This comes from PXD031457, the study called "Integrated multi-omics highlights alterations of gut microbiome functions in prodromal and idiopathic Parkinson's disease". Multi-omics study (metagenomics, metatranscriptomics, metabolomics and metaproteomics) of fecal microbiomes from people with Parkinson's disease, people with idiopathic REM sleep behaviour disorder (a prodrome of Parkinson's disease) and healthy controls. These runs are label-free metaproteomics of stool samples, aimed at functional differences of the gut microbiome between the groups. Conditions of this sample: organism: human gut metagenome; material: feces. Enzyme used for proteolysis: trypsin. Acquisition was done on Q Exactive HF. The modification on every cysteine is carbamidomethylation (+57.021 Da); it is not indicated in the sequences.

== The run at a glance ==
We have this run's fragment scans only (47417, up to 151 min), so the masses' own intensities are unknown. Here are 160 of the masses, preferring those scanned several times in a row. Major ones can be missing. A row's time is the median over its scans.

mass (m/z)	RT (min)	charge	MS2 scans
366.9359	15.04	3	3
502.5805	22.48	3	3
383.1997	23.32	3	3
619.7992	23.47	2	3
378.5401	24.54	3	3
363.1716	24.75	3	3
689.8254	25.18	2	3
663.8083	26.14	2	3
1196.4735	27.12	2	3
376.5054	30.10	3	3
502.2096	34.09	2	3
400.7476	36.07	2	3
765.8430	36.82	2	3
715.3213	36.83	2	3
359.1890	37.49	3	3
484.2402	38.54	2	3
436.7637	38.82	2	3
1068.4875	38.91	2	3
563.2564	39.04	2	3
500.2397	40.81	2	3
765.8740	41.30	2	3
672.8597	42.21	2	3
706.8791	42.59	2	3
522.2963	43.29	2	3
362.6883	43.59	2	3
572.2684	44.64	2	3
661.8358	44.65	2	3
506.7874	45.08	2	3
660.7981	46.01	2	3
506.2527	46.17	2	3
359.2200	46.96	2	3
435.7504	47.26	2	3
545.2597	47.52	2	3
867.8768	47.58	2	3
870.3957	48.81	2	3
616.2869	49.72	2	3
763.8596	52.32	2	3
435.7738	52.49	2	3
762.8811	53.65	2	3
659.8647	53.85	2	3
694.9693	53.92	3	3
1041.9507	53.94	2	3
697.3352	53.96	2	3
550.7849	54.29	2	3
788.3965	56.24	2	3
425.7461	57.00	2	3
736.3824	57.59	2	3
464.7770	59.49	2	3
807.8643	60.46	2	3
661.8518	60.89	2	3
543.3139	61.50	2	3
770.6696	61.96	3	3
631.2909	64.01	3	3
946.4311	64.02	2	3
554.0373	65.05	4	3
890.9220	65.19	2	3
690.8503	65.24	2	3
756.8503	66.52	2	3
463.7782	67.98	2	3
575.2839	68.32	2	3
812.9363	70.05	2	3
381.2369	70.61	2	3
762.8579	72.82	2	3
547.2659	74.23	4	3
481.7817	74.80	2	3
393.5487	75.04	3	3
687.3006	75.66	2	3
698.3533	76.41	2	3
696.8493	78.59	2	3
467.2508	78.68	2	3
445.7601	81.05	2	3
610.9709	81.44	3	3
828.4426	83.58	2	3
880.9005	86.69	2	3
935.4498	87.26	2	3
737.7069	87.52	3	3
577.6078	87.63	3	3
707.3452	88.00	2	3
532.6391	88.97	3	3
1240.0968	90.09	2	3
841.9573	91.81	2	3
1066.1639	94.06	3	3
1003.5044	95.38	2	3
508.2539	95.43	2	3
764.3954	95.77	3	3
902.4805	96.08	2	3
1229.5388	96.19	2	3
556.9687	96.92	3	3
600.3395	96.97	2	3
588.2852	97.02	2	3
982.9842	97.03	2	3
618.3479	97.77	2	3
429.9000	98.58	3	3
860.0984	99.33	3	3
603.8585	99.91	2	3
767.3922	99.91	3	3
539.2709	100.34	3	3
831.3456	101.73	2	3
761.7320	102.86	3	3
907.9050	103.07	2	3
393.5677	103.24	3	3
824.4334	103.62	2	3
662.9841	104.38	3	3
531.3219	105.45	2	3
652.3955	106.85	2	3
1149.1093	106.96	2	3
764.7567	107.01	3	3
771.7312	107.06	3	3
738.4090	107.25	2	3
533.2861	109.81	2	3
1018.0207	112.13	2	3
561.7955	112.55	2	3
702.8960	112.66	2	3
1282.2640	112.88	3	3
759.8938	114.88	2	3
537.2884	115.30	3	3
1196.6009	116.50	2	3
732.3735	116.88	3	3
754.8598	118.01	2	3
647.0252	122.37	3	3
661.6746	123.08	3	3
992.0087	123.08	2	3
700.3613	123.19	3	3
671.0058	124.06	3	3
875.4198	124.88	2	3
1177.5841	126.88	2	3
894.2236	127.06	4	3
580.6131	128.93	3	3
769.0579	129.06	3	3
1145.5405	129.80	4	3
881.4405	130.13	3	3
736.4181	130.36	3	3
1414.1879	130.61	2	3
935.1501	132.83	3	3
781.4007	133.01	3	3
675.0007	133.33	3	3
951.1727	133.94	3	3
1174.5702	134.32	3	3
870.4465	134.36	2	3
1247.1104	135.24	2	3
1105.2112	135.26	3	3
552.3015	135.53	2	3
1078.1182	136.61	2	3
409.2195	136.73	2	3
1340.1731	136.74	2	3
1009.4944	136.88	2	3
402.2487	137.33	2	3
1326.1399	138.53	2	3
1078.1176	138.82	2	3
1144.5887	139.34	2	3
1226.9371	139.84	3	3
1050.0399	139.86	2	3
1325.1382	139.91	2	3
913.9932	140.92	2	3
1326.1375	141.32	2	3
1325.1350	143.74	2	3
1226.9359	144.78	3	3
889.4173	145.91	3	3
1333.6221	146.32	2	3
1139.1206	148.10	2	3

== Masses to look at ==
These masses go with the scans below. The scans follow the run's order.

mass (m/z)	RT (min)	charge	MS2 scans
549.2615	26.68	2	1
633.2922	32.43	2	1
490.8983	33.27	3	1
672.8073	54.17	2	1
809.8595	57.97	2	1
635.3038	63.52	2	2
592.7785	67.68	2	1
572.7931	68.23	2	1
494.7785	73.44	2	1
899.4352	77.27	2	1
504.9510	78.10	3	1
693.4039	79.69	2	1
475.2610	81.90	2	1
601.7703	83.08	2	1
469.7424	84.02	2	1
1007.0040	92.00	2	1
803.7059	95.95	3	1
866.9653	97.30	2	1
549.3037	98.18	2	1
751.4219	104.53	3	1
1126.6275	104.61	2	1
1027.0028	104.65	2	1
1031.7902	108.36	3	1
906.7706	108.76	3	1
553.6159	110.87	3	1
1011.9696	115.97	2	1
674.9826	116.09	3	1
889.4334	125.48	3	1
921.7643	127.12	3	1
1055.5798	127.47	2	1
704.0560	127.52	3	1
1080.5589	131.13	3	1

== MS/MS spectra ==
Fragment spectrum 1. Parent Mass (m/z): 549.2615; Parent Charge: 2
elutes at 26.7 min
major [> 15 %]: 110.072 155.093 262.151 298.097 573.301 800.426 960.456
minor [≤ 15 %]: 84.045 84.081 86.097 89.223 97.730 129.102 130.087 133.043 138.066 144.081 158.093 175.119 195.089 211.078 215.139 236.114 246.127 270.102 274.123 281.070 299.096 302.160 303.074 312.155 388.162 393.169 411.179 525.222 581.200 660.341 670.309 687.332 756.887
Candidate: HCINPVDSR
Estimated confidence: 0.99
Peak labels:
86.097	Imm-L/I
110.072	Imm-H
133.043	Imm-C(cam)
158.093	y1-17
175.119	y1
246.127	int. CI-28
262.151	y2
270.102	a2
274.123	int. CI
298.097	b2
312.155	int. PVD
388.162	int. CIN
393.169	b3-18
411.179	b3
525.222	b4
573.301	y5
670.309	y6-17
800.426	y7
960.456	y8

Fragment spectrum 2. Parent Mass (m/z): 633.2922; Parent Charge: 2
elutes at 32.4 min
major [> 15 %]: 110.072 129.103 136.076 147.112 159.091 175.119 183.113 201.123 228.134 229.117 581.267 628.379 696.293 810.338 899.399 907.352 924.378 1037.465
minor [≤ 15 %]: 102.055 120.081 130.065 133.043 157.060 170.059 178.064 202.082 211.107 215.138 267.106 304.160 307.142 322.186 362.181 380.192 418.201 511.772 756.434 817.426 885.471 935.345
Candidate: EVINNDYNER
Estimated confidence: 0.99
Peak labels:
102.055	a1
136.076	Imm-Y
175.119	y1
201.123	a2
211.107	b2-18
228.134	int. IN
229.117	b2
304.160	y2
418.201	y3
581.267	y4
696.293	y5
810.338	y6
907.352	y7-17
924.378	y7
1037.465	y8

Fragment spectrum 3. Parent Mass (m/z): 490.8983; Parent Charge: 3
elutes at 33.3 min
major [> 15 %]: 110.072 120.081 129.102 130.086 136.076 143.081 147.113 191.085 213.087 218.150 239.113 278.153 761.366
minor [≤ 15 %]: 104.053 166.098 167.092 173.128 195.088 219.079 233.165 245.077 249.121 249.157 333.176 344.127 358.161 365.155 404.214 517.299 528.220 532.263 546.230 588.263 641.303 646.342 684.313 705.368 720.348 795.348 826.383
Candidate: HTGSYLQGHPDMK
Estimated confidence: 0.90
Peak labels:
104.053	Imm-M
110.072	Imm-H
129.102	y1-18
130.086	y1-17
136.076	Imm-Y
147.113	y1
167.092	int. GH-28
195.088	int. GH
213.087	int. PD
239.113	b2
278.153	y2
344.127	int. PDM
365.155	b4-18
528.220	b5-18
546.230	b5
588.263	b11-18^2
641.303	b6-18
684.313	y6
795.348	y7-17
826.383	b8-18

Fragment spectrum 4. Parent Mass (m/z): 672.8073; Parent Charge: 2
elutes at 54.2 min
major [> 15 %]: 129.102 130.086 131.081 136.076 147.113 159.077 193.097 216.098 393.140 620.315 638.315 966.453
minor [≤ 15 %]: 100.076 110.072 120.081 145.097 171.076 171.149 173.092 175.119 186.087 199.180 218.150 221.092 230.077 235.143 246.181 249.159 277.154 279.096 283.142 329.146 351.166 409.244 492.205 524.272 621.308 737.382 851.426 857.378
Candidate: TGGYDNVNDYVK
Estimated confidence: 0.99
Peak labels:
129.102	y1-18
130.086	y1-17
131.081	a2
136.076	Imm-Y
147.113	y1
159.077	b2
193.097	int. GY-28
216.098	b3
221.092	int. GY
230.077	int. DN
246.181	y2
279.096	int. YD
329.146	int. DNV
393.140	int. YDN
409.244	y3
492.205	int. YDNV
524.272	y4
638.315	y5
737.382	y6
851.426	y7
966.453	y8

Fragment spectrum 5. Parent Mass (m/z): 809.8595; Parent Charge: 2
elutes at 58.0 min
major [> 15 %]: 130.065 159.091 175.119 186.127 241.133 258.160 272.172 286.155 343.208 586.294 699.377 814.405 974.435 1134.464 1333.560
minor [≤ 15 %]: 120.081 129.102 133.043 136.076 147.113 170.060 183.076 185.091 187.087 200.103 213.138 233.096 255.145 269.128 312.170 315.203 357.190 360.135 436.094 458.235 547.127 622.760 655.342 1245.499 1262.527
Candidate: WVAQCCDIQDAPR
Estimated confidence: 0.99
Peak labels:
133.043	Imm-C(cam)
159.091	Imm-W
175.119	y1
200.103	int. AQ
255.145	y2-17
258.160	a2
272.172	y2
286.155	b2
343.208	y3
357.190	b3
360.135	int. AQC
436.094	int. CCD
458.235	y4
586.294	y5
622.760	y10-18^2
699.377	y6
814.405	y7
974.435	y8
1134.464	y9
1245.499	y10-17
1262.527	y10
1333.560	y11

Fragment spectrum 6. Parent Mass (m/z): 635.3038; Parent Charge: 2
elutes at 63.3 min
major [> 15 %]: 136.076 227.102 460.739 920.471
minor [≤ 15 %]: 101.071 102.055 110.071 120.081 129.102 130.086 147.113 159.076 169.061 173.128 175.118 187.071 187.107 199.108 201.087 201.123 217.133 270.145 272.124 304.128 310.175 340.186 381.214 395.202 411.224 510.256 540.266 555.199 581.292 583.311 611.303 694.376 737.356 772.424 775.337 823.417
Candidate: EGYPEIAEAYK
Estimated confidence: 0.99
Peak labels:
102.055	a1
129.102	y1-18
130.086	y1-17
136.076	Imm-Y
147.113	y1
159.076	a2
169.061	b2-18
187.071	b2
199.108	int. PE-28
201.087	int. AE
227.102	int. PE
272.124	int. AEA
310.175	y2
340.186	int. PEI
381.214	y3
411.224	int. PEIA
460.739	y8^2
510.256	y4
540.266	int. PEIAE
581.292	y5
611.303	int. PEIAEA
694.376	y6
823.417	y7
920.471	y8

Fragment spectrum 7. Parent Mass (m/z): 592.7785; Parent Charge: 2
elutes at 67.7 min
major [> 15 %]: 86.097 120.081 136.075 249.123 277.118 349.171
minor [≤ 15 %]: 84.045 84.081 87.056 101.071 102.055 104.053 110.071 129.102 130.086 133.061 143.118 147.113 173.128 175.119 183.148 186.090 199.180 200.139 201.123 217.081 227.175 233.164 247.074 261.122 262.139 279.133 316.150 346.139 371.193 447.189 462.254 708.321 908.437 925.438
Candidate: FESIDMISDK
Estimated confidence: 0.99
Peak labels:
84.045	Imm-E-18
84.081	Imm-K-17
86.097	Imm-L/I
102.055	Imm-E
104.053	Imm-M
120.081	Imm-F
129.102	y1-18
130.086	y1-17
147.113	y1
173.128	int. SI-28
201.123	int. SI
217.081	int. ES
247.074	int. DM
249.123	a2
262.139	y2
277.118	b2
316.150	int. SID
346.139	b3-18
349.171	y3
447.189	int. SIDM
462.254	y4
708.321	y6
908.437	y8

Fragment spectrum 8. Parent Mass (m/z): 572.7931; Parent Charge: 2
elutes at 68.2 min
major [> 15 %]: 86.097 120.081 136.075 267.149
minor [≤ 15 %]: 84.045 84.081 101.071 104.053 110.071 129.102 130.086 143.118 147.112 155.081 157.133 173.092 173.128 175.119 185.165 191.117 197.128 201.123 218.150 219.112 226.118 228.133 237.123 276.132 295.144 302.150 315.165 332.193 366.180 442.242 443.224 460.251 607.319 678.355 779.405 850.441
Candidate: FFATAFQNAK
Estimated confidence: 0.99
Peak labels:
84.045	Imm-Q-17
84.081	Imm-K-17
101.071	Imm-Q
120.081	Imm-F
129.102	y1-18
130.086	y1-17
147.112	y1
155.081	int. AT-18
173.092	int. AT
191.117	int. FA-28
201.123	y2-17
218.150	y2
219.112	int. FA
267.149	a2
276.132	int. FQ
295.144	b2
315.165	y3-17
332.193	y3
366.180	b3
442.242	y4-18
443.224	y4-17
460.251	y4
607.319	y5
678.355	y6
779.405	y7
850.441	y8

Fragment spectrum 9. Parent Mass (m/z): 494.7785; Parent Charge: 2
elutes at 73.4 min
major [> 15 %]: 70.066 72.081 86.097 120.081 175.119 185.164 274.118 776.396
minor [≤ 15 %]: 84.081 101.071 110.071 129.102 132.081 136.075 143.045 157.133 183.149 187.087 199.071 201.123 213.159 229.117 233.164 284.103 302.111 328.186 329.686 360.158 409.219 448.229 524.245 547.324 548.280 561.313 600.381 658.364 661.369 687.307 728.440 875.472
Candidate: LVDLMIER
Estimated confidence: 0.98
Peak labels:
72.081	Imm-V
86.097	Imm-L/I
175.119	y1
185.164	a2
201.123	int. DL-28
213.159	b2
229.117	int. DL
328.186	b3
360.158	int. DLM
548.280	y4
661.369	y5
776.396	y6
875.472	y7

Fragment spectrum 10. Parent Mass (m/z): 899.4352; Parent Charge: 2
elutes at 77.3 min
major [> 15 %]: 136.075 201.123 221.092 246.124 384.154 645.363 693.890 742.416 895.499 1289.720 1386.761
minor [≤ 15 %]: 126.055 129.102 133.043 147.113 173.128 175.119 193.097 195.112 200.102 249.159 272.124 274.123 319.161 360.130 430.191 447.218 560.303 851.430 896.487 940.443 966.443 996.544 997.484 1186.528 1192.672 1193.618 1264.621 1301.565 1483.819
Candidate: GDVYPTHGLGPVAQCLN
Estimated confidence: 0.35
Peak labels:
133.043	Imm-C(cam)
136.075	Imm-Y
272.124	b3
940.443	b9
997.484	b10
1193.618	b12
1264.621	b13

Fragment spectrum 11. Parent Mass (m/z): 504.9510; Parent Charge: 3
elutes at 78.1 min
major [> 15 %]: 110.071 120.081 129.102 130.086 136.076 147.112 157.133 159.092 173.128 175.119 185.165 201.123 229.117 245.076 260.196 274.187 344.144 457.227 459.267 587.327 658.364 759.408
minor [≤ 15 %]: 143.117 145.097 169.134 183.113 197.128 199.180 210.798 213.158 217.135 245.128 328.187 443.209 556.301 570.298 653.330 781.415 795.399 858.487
Candidate: VLDEVVVTAQGLNR
Estimated confidence: 0.99
Peak labels:
175.119	y1
185.165	a2
213.158	b2
328.187	b3
344.144	int. DEV
457.227	b4
459.267	y4
556.301	b5
570.298	y5-17
587.327	y5
658.364	y6
759.408	y7
858.487	y8

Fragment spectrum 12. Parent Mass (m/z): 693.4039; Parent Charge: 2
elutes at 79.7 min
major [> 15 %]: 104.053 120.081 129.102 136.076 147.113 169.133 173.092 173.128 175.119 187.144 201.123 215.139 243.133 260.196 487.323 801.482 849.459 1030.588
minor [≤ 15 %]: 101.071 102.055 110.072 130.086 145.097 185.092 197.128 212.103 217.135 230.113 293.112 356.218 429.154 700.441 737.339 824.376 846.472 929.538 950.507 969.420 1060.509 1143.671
Candidate: LELTQTNVNILK
Estimated confidence: 0.99
Peak labels:
101.071	Imm-Q
102.055	Imm-E
129.102	y1-18
130.086	y1-17
147.113	y1
212.103	int. TQ-18
215.139	a2
230.113	int. TQ
243.133	b2
260.196	y2
356.218	b3
487.323	y4
700.441	y6
801.482	y7
929.538	y8
1030.588	y9
1143.671	y10

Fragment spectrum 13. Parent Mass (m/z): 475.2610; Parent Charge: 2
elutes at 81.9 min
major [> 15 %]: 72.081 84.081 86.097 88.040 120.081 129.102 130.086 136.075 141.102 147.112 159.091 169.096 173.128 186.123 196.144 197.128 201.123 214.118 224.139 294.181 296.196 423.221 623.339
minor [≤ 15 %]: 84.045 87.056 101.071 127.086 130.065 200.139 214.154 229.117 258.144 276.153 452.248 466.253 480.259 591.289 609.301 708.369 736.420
Candidate: QLVEWFK
Estimated confidence: 0.99
Peak labels:
72.081	Imm-V
84.045	Imm-E-18
84.081	Imm-K-17
86.097	Imm-L/I
101.071	a1
120.081	Imm-F
129.102	y1-18
130.086	y1-17
147.112	y1
159.091	Imm-W
201.123	int. VE-28
214.154	a2
224.139	b2-18
229.117	int. VE
294.181	y2
452.248	b4-18
466.253	p-18^2
480.259	y3
591.289	y4-18
609.301	y4
708.369	y5

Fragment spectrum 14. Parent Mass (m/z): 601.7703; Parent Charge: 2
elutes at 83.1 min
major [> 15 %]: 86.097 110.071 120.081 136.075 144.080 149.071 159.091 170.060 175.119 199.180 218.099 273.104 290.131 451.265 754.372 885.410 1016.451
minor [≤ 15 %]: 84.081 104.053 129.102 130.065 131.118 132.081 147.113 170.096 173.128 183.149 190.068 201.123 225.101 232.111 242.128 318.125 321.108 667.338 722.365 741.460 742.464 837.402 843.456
Candidate: WMMSTDYLR
Estimated confidence: 0.99
Peak labels:
86.097	Imm-L/I
104.053	Imm-M
136.075	Imm-Y
159.091	Imm-W
175.119	y1
290.131	a2
318.125	b2
451.265	y3
667.338	y5
754.372	y6
885.410	y7
1016.451	y8

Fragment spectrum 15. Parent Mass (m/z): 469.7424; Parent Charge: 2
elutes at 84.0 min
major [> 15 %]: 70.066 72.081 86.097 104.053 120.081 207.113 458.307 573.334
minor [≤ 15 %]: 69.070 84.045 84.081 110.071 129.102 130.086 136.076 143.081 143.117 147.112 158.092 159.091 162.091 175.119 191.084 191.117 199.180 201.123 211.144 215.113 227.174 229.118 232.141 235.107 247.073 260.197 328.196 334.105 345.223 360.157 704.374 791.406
Candidate: FSMDILGR
Estimated confidence: 0.99
Peak labels:
86.097	Imm-L/I
104.053	Imm-M
120.081	Imm-F
158.092	y1-17
175.119	y1
199.180	int. IL-28
201.123	int. DI-28
207.113	a2
215.113	y2-17
227.174	int. IL
229.118	int. DI
232.141	y2
235.107	b2
247.073	int. MD
328.196	y3-17
334.105	int. SMD
345.223	y3
360.157	int. MDI
458.307	y4
573.334	y5
704.374	y6
791.406	y7

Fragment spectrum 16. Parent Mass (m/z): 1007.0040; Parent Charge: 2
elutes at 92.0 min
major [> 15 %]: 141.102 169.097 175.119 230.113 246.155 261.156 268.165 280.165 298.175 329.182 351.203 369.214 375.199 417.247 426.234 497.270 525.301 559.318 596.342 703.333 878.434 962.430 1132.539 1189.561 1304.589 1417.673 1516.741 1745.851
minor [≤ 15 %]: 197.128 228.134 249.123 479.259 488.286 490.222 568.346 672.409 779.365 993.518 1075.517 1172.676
Candidate: APVTQVLDGGLCVNVDEAR
Estimated confidence: 0.99
Peak labels:
141.102	a2
169.097	b2
175.119	y1
197.128	int. PV
228.134	int. QV
230.113	int. TQ
246.155	y2
268.165	b3
280.165	int. PVT-18
298.175	int. PVT
329.182	int. VTQ
351.203	b4-18
369.214	b4
375.199	y3
426.234	int. PVTQ
479.259	b5-18
490.222	y4
497.270	b5
525.301	int. PVTQV
568.346	a6
596.342	b6
703.333	y6
962.430	y8
1075.517	y9
1132.539	y10
1189.561	y11
1304.589	y12
1417.673	y13
1516.741	y14
1745.851	y16

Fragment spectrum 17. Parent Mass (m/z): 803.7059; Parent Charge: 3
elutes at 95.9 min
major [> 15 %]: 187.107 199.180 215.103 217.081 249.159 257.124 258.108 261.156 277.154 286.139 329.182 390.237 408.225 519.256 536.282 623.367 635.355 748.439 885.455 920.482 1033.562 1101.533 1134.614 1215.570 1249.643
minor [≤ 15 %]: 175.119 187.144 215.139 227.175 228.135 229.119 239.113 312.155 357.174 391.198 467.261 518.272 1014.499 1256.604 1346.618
Candidate: LYLLDTDNDMNSEFDRPITH
Estimated confidence: 0.99
Peak labels:
239.113	y2-18
249.159	a2
257.124	y2
277.154	b2
390.237	b3
467.261	y4
623.367	y5
885.455	y7
1014.499	y8
1101.533	y9
1215.570	y10
1346.618	y11

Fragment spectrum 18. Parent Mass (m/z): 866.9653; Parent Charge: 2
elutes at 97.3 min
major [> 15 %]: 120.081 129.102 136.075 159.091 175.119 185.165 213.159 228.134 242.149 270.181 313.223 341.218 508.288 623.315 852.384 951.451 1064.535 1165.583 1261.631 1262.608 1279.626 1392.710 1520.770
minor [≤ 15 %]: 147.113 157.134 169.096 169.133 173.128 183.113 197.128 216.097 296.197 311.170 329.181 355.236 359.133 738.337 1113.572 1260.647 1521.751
Candidate: LVGAINTIVNDDGYLR
Estimated confidence: 0.99
Peak labels:
136.075	Imm-Y
175.119	y1
185.165	a2
213.159	b2
216.097	int. NT
228.134	int. IN
242.149	int. GAI
270.181	b3
311.170	int. INT-18
313.223	a4
329.181	int. INT
341.218	b4
508.288	y4
623.315	y5
738.337	y6
852.384	y7
951.451	y8
1064.535	y9
1165.583	y10
1262.608	y11-17
1279.626	y11
1392.710	y12
1520.770	y14

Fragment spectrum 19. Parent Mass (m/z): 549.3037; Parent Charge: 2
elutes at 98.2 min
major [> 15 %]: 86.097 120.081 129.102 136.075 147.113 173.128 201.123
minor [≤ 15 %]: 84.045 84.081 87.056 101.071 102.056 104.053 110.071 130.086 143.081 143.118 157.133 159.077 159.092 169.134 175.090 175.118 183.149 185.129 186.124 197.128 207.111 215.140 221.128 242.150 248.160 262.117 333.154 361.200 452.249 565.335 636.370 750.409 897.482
Candidate: SLFNALGFTK
Estimated confidence: 0.99
Peak labels:
84.081	Imm-K-17
86.097	Imm-L/I
87.056	Imm-N
120.081	Imm-F
129.102	y1-18
130.086	y1-17
147.113	y1
157.133	int. AL-28
173.128	a2
185.129	int. AL
201.123	b2
242.150	int. ALG
248.160	y2
262.117	int. FN
333.154	int. FNA
452.249	y4
565.335	y5
636.370	y6
750.409	y7
897.482	y8

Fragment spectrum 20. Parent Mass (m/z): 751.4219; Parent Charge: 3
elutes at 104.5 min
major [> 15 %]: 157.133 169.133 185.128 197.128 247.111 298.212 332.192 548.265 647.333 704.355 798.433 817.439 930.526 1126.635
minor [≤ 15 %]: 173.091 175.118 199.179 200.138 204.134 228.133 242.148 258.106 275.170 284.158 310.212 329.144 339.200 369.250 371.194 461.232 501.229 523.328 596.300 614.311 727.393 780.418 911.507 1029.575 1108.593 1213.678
Candidate: AILATAQELQSPVILGVSEGAGK
Estimated confidence: 0.99
Peak labels:
157.133	a2
169.133	int. PV-28
173.091	int. AT
185.128	b2
197.128	int. PV
204.134	y2
242.148	int. LQ
258.106	int. QE
275.170	y3
284.158	int. SPV
298.212	b3
310.212	int. PVI
329.144	int. AQE
332.192	y4
369.250	b4
371.194	int. QEL
461.232	y5
523.328	b6-18
548.265	y6
647.333	y7
704.355	y8
780.418	b8-18
798.433	b8
817.439	y9
911.507	b9
930.526	y10
1108.593	b11-18
1126.635	y12
1213.678	y13

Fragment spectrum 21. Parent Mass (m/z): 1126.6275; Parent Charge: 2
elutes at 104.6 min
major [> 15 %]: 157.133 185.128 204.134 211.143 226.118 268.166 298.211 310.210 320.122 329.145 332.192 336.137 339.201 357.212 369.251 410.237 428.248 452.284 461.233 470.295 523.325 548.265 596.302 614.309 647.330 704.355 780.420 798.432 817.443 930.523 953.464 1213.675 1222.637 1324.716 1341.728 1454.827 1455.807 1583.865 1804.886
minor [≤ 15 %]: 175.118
The same neutral mass as scan 20, in a different charge state and at about the same time. Shared peaks include scan 20's y4, y5, y6, y7, y8, y9, y10 and y13.
Candidate: AILATAQELQSPVILGVSEGAGK
Estimated confidence: 0.99
Peak labels:
157.133	a2
185.128	b2
204.134	y2
298.211	b3
310.210	int. PVI
329.145	int. AQE
332.192	y4
357.212	int. LATA
369.251	b4
452.284	b5-18
461.233	y5
470.295	b5
523.325	b6-18
548.265	y6
647.330	y7
704.355	y8
780.420	b8-18
798.432	b8
817.443	y9
930.523	y10
1213.675	y13
1324.716	y14-17
1341.728	y14
1454.827	y15
1583.865	y16

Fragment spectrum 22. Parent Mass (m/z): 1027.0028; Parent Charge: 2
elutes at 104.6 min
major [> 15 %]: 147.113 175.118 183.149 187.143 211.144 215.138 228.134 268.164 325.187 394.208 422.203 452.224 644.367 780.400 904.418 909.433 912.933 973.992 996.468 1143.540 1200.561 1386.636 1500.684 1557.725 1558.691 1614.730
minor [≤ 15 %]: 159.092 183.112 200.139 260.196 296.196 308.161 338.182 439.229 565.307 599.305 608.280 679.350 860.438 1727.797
Candidate: LNPLGGNWGFSETNLNYR picked at isotope +1
Estimated confidence: 0.99
Peak labels:
159.092	Imm-W
175.118	y1
183.149	int. PL-28
200.139	a2
211.144	int. PL
228.134	b2
268.164	int. PLG
308.161	b3-17
325.187	b3
338.182	y2
439.229	int. PLGGN
452.224	y3
565.307	y4
679.350	y5
780.400	y6
904.418	y16-17^2
909.433	y7
912.933	y16^2
996.468	y8
1200.561	y10
1386.636	y11
1500.684	y12
1614.730	y14
1727.797	y15

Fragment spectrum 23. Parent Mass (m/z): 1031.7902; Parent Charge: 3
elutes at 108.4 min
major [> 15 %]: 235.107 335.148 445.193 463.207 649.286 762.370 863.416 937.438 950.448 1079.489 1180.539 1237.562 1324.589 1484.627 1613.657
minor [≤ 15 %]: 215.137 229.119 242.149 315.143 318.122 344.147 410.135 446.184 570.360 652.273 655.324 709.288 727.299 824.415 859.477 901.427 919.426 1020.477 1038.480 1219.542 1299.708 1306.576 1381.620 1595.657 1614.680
Candidate: AYFGSGSGPITLDDVECSGTESTLWQCR
Estimated confidence: 0.99
Peak labels:
215.137	int. IT
229.119	int. LD
235.107	b2
315.143	int. WQ
318.122	y2-17
335.148	y2
445.193	y3-18
446.184	y3-17
463.207	y3
649.286	y4
652.273	b7-18
655.324	int. PITLDD
709.288	b8-18
727.299	b8
762.370	y5
863.416	y6
919.426	b10-18
937.438	b10
950.448	y7
1020.477	b11-18
1038.480	b11
1079.489	y8
1180.539	y9
1219.542	y10-18
1237.562	y10
1306.576	y11-18
1324.589	y11
1381.620	b14
1484.627	y12
1595.657	y13-18
1613.657	y13

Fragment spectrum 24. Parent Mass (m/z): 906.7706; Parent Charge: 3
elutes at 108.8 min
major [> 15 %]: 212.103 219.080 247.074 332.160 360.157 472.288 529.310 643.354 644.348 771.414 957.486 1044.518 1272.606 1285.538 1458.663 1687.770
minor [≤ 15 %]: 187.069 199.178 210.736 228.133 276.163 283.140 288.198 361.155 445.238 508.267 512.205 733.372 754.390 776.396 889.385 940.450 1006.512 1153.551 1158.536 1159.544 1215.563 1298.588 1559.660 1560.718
Candidate: DMLINPAYLGATGEGGNSWQNGPSLR
Estimated confidence: 0.99
Peak labels:
187.069	int. GE
212.103	int. NP
219.080	a2
228.133	y4-17^2
247.074	b2
283.140	int. NPA
288.198	y2
332.160	a3
360.157	b3
472.288	y4
529.310	y5
643.354	y6
754.390	y7-17
771.414	y7
940.450	y8-17
957.486	y8
1044.518	y9
1215.563	y11
1272.606	y12
1458.663	y14
1560.718	b16
1687.770	y17

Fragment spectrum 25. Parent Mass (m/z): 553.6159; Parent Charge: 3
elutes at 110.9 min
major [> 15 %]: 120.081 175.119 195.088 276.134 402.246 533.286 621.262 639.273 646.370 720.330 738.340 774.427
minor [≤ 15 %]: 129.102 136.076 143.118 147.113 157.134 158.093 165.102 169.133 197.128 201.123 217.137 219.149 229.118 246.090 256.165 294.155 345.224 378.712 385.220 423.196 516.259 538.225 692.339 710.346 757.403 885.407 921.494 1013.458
Candidate: GHVEDTVFQLMGGLR
Estimated confidence: 0.99
Peak labels:
120.081	Imm-F
158.093	y1-17
175.119	y1
195.088	b2
201.123	int. TV
229.118	int. VE
246.090	int. MGG
276.134	int. FQ
294.155	b3
345.224	y3
385.220	y4-17
402.246	y4
423.196	b4
516.259	y5-17
533.286	y5
538.225	b5
621.262	b6-18
639.273	b6
646.370	y6
710.346	a7
720.330	b7-18
738.340	b7
757.403	y7-17
774.427	y7
885.407	b8
921.494	y8
1013.458	b9

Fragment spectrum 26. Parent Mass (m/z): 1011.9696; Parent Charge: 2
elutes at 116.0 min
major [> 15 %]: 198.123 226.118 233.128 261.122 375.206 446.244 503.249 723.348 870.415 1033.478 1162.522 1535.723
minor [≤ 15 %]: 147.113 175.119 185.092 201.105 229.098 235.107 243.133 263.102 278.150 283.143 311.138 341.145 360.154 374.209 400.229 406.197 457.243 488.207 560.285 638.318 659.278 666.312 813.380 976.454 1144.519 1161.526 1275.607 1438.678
Candidate: FDPQPYLEYFYNAPMK
Estimated confidence: 0.99
Peak labels:
147.113	y1
198.123	int. PQ-28
201.105	int. PM-28
226.118	int. PQ
229.098	int. PM
233.128	int. PY-28
235.107	a2
243.133	int. LE
261.122	int. PY
263.102	b2
278.150	y2
283.143	int. YF-28
311.138	int. YF
341.145	int. DPQ
360.154	b3
374.209	int. PYL
375.206	y3
406.197	int. YLE
446.244	y4
503.249	int. PYLE
560.285	y5
666.312	int. PYLEY
723.348	y6
813.380	int. PYLEYF
870.415	y7
1033.478	y8
1144.519	y9-18
1162.522	y9
1275.607	y10
1438.678	y11
1535.723	y12

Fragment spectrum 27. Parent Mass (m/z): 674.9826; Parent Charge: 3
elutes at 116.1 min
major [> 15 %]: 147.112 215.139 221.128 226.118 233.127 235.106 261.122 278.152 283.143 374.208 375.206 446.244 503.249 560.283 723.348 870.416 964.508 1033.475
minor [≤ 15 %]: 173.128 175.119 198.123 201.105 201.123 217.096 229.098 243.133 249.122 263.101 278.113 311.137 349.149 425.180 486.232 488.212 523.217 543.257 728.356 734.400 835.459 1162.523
Same neutral mass as scan 26, at another charge and at about the same time. Shared peaks include scan 26's y2, y3, y4, y5, y6, y7, y8 and y9.
Candidate: FDPQPYLEYFYNAPMK
Estimated confidence: 0.99
Peak labels:
147.112	y1
198.123	int. PQ-28
201.105	int. PM-28
215.139	int. LE-28
226.118	int. PQ
229.098	int. PM
235.106	a2
243.133	int. LE
261.122	y2-17
263.101	b2
278.113	int. YN
278.152	y2
283.143	int. YF-28
311.137	int. YF
349.149	int. YNA
374.208	int. PYL
375.206	y3
425.180	int. FYN
446.244	y4
486.232	int. PQPY
488.212	b4
503.249	int. PYLE
543.257	y5-17
560.283	y5
723.348	y6
728.356	int. PQPYLE
870.416	y7
1033.475	y8
1162.523	y9

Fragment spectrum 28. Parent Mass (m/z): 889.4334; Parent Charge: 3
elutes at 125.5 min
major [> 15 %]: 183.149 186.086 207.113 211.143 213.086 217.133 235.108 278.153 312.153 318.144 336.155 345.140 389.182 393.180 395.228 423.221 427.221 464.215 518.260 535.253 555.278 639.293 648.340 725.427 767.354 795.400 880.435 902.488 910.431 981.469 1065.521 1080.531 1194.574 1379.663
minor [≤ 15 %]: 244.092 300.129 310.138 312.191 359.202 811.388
Candidate: SFTAPDPITDQIGQNVADFLAADMK picked at isotope +1
Estimated confidence: 0.99
Peak labels:
183.149	int. PI-28
186.086	int. GQ
207.113	a2
211.143	int. PI
213.086	int. PD
235.108	b2
244.092	int. DQ
278.153	y2
300.129	int. GQN
310.138	int. PDP
312.191	int. PIT
318.144	b3-18
336.155	b3
345.140	int. TDQ
389.182	b4-18
393.180	y3
423.221	int. PDPI
427.221	int. DPIT
464.215	y4
535.253	y5
555.278	int. PITDQ
639.293	int. PDPITD
648.340	y6
795.400	y7
811.388	b8-18
910.431	y8
981.469	y9
1080.531	y10
1194.574	y11
1379.663	y13

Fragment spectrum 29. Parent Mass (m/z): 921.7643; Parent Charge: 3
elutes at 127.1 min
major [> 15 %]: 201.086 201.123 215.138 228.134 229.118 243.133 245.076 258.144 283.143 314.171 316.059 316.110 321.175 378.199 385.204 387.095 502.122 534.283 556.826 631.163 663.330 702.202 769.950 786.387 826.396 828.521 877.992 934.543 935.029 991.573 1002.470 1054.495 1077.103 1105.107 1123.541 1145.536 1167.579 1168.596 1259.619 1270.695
Candidate: LSFDDFNTYYTDILDIYEGVGSSK picked at isotope +1
Estimated confidence: 0.90
Peak labels:
201.123	b2
321.175	y3
378.199	y4
534.283	y6
663.330	y7
826.396	y8
1054.495	y10
1167.579	y11

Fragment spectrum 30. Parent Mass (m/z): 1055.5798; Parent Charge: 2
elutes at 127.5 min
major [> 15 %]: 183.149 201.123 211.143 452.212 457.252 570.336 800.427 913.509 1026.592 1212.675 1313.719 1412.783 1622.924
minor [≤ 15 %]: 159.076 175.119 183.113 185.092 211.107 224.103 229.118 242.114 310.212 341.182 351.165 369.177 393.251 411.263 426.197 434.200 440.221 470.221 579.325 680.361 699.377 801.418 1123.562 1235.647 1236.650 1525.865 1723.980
Candidate: EVGTTPIVTWLLTEIPAGGR
Estimated confidence: 0.99
Peak labels:
159.076	int. GT
175.119	y1
183.149	int. PI-28
201.123	a2
211.107	b2-18
211.143	int. PI
229.118	b2
310.212	int. PIV
369.177	b4-18
411.263	int. TPIV
440.221	y5-17
457.252	y5
470.221	b5-18
570.336	y6
680.361	b7-18
699.377	y7
800.427	y8
913.509	y9
1026.592	y10
1212.675	y11
1313.719	y12
1412.783	y13
1525.865	y14
1622.924	y15
1723.980	y16

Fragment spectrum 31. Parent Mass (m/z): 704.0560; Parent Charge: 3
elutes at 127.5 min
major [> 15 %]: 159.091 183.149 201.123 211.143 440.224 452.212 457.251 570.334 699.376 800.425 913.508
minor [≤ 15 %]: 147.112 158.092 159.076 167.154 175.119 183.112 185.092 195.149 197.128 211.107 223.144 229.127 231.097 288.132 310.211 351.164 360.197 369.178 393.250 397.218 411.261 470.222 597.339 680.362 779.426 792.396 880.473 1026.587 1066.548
Same neutral mass as scan 30, in a different charge state and at about the same time. Shared peaks include that scan's y1, y5, y6, y7, y8, y9 and y10.
Candidate: EVGTTPIVTWLLTEIPAGGR
Estimated confidence: 0.90
Peak labels:
158.092	y1-17
159.076	int. GT
159.091	Imm-W
175.119	y1
183.149	int. PI-28
201.123	a2
211.107	b2-18
211.143	int. PI
229.127	y5^2
231.097	int. TE
288.132	int. TW
310.211	int. PIV
360.197	y4
369.178	b4-18
411.261	int. TPIV
440.224	y5-17
457.251	y5
470.222	b5-18
570.334	y6
597.339	int. PIVTW
680.362	b7-18
699.376	y7
779.426	b8-18
800.425	y8
880.473	b9-18
913.508	y9
1026.587	y10
1066.548	b10-18

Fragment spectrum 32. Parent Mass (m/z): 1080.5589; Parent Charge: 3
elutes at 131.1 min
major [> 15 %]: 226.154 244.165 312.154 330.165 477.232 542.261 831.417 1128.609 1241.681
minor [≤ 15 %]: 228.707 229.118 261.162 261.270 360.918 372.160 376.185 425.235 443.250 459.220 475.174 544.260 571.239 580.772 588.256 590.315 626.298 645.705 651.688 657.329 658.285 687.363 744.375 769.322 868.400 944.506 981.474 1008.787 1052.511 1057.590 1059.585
Candidate: IDTIFPIMAEPGNEGWQVIALLSDNTGIPK
Estimated confidence: 0.90
Peak labels:
226.154	y2-18
229.118	b2
244.165	y2
312.154	b3-18
330.165	b3
425.235	b4-18
443.250	b4
477.232	int. DTIF
542.261	int. PIMAE
590.315	b5
687.363	b6
744.375	y7
831.417	y8
944.506	y9
1057.590	y10
1128.609	y11

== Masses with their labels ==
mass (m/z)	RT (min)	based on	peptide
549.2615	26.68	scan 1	HCINPVDSR
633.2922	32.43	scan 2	EVINNDYNER
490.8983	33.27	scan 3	HTGSYLQGHPDMK
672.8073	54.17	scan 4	TGGYDNVNDYVK
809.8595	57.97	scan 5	WVAQCCDIQDAPR
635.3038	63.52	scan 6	EGYPEIAEAYK
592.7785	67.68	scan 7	FESIDMISDK
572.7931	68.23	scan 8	FFATAFQNAK
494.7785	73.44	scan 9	LVDLMIER
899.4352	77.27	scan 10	GDVYPTHGLGPVAQCLN (only a guess)
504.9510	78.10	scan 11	VLDEVVVTAQGLNR
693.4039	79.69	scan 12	LELTQTNVNILK
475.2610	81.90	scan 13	QLVEWFK
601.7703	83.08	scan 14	WMMSTDYLR
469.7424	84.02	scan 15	FSMDILGR
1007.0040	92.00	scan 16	APVTQVLDGGLCVNVDEAR
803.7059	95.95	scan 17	LYLLDTDNDMNSEFDRPITH
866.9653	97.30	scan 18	LVGAINTIVNDDGYLR
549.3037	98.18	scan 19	SLFNALGFTK
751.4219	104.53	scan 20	AILATAQELQSPVILGVSEGAGK
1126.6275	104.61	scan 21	AILATAQELQSPVILGVSEGAGK
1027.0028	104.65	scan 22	LNPLGGNWGFSETNLNYR picked at isotope +1
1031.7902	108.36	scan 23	AYFGSGSGPITLDDVECSGTESTLWQCR
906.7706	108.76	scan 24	DMLINPAYLGATGEGGNSWQNGPSLR
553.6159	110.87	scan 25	GHVEDTVFQLMGGLR
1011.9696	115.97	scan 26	FDPQPYLEYFYNAPMK
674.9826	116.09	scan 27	FDPQPYLEYFYNAPMK
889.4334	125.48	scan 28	SFTAPDPITDQIGQNVADFLAADMK picked at isotope +1
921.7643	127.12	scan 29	LSFDDFNTYYTDILDIYEGVGSSK picked at isotope +1
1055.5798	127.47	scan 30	EVGTTPIVTWLLTEIPAGGR
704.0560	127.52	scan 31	EVGTTPIVTWLLTEIPAGGR
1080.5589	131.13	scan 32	IDTIFPIMAEPGNEGWQVIALLSDNTGIPK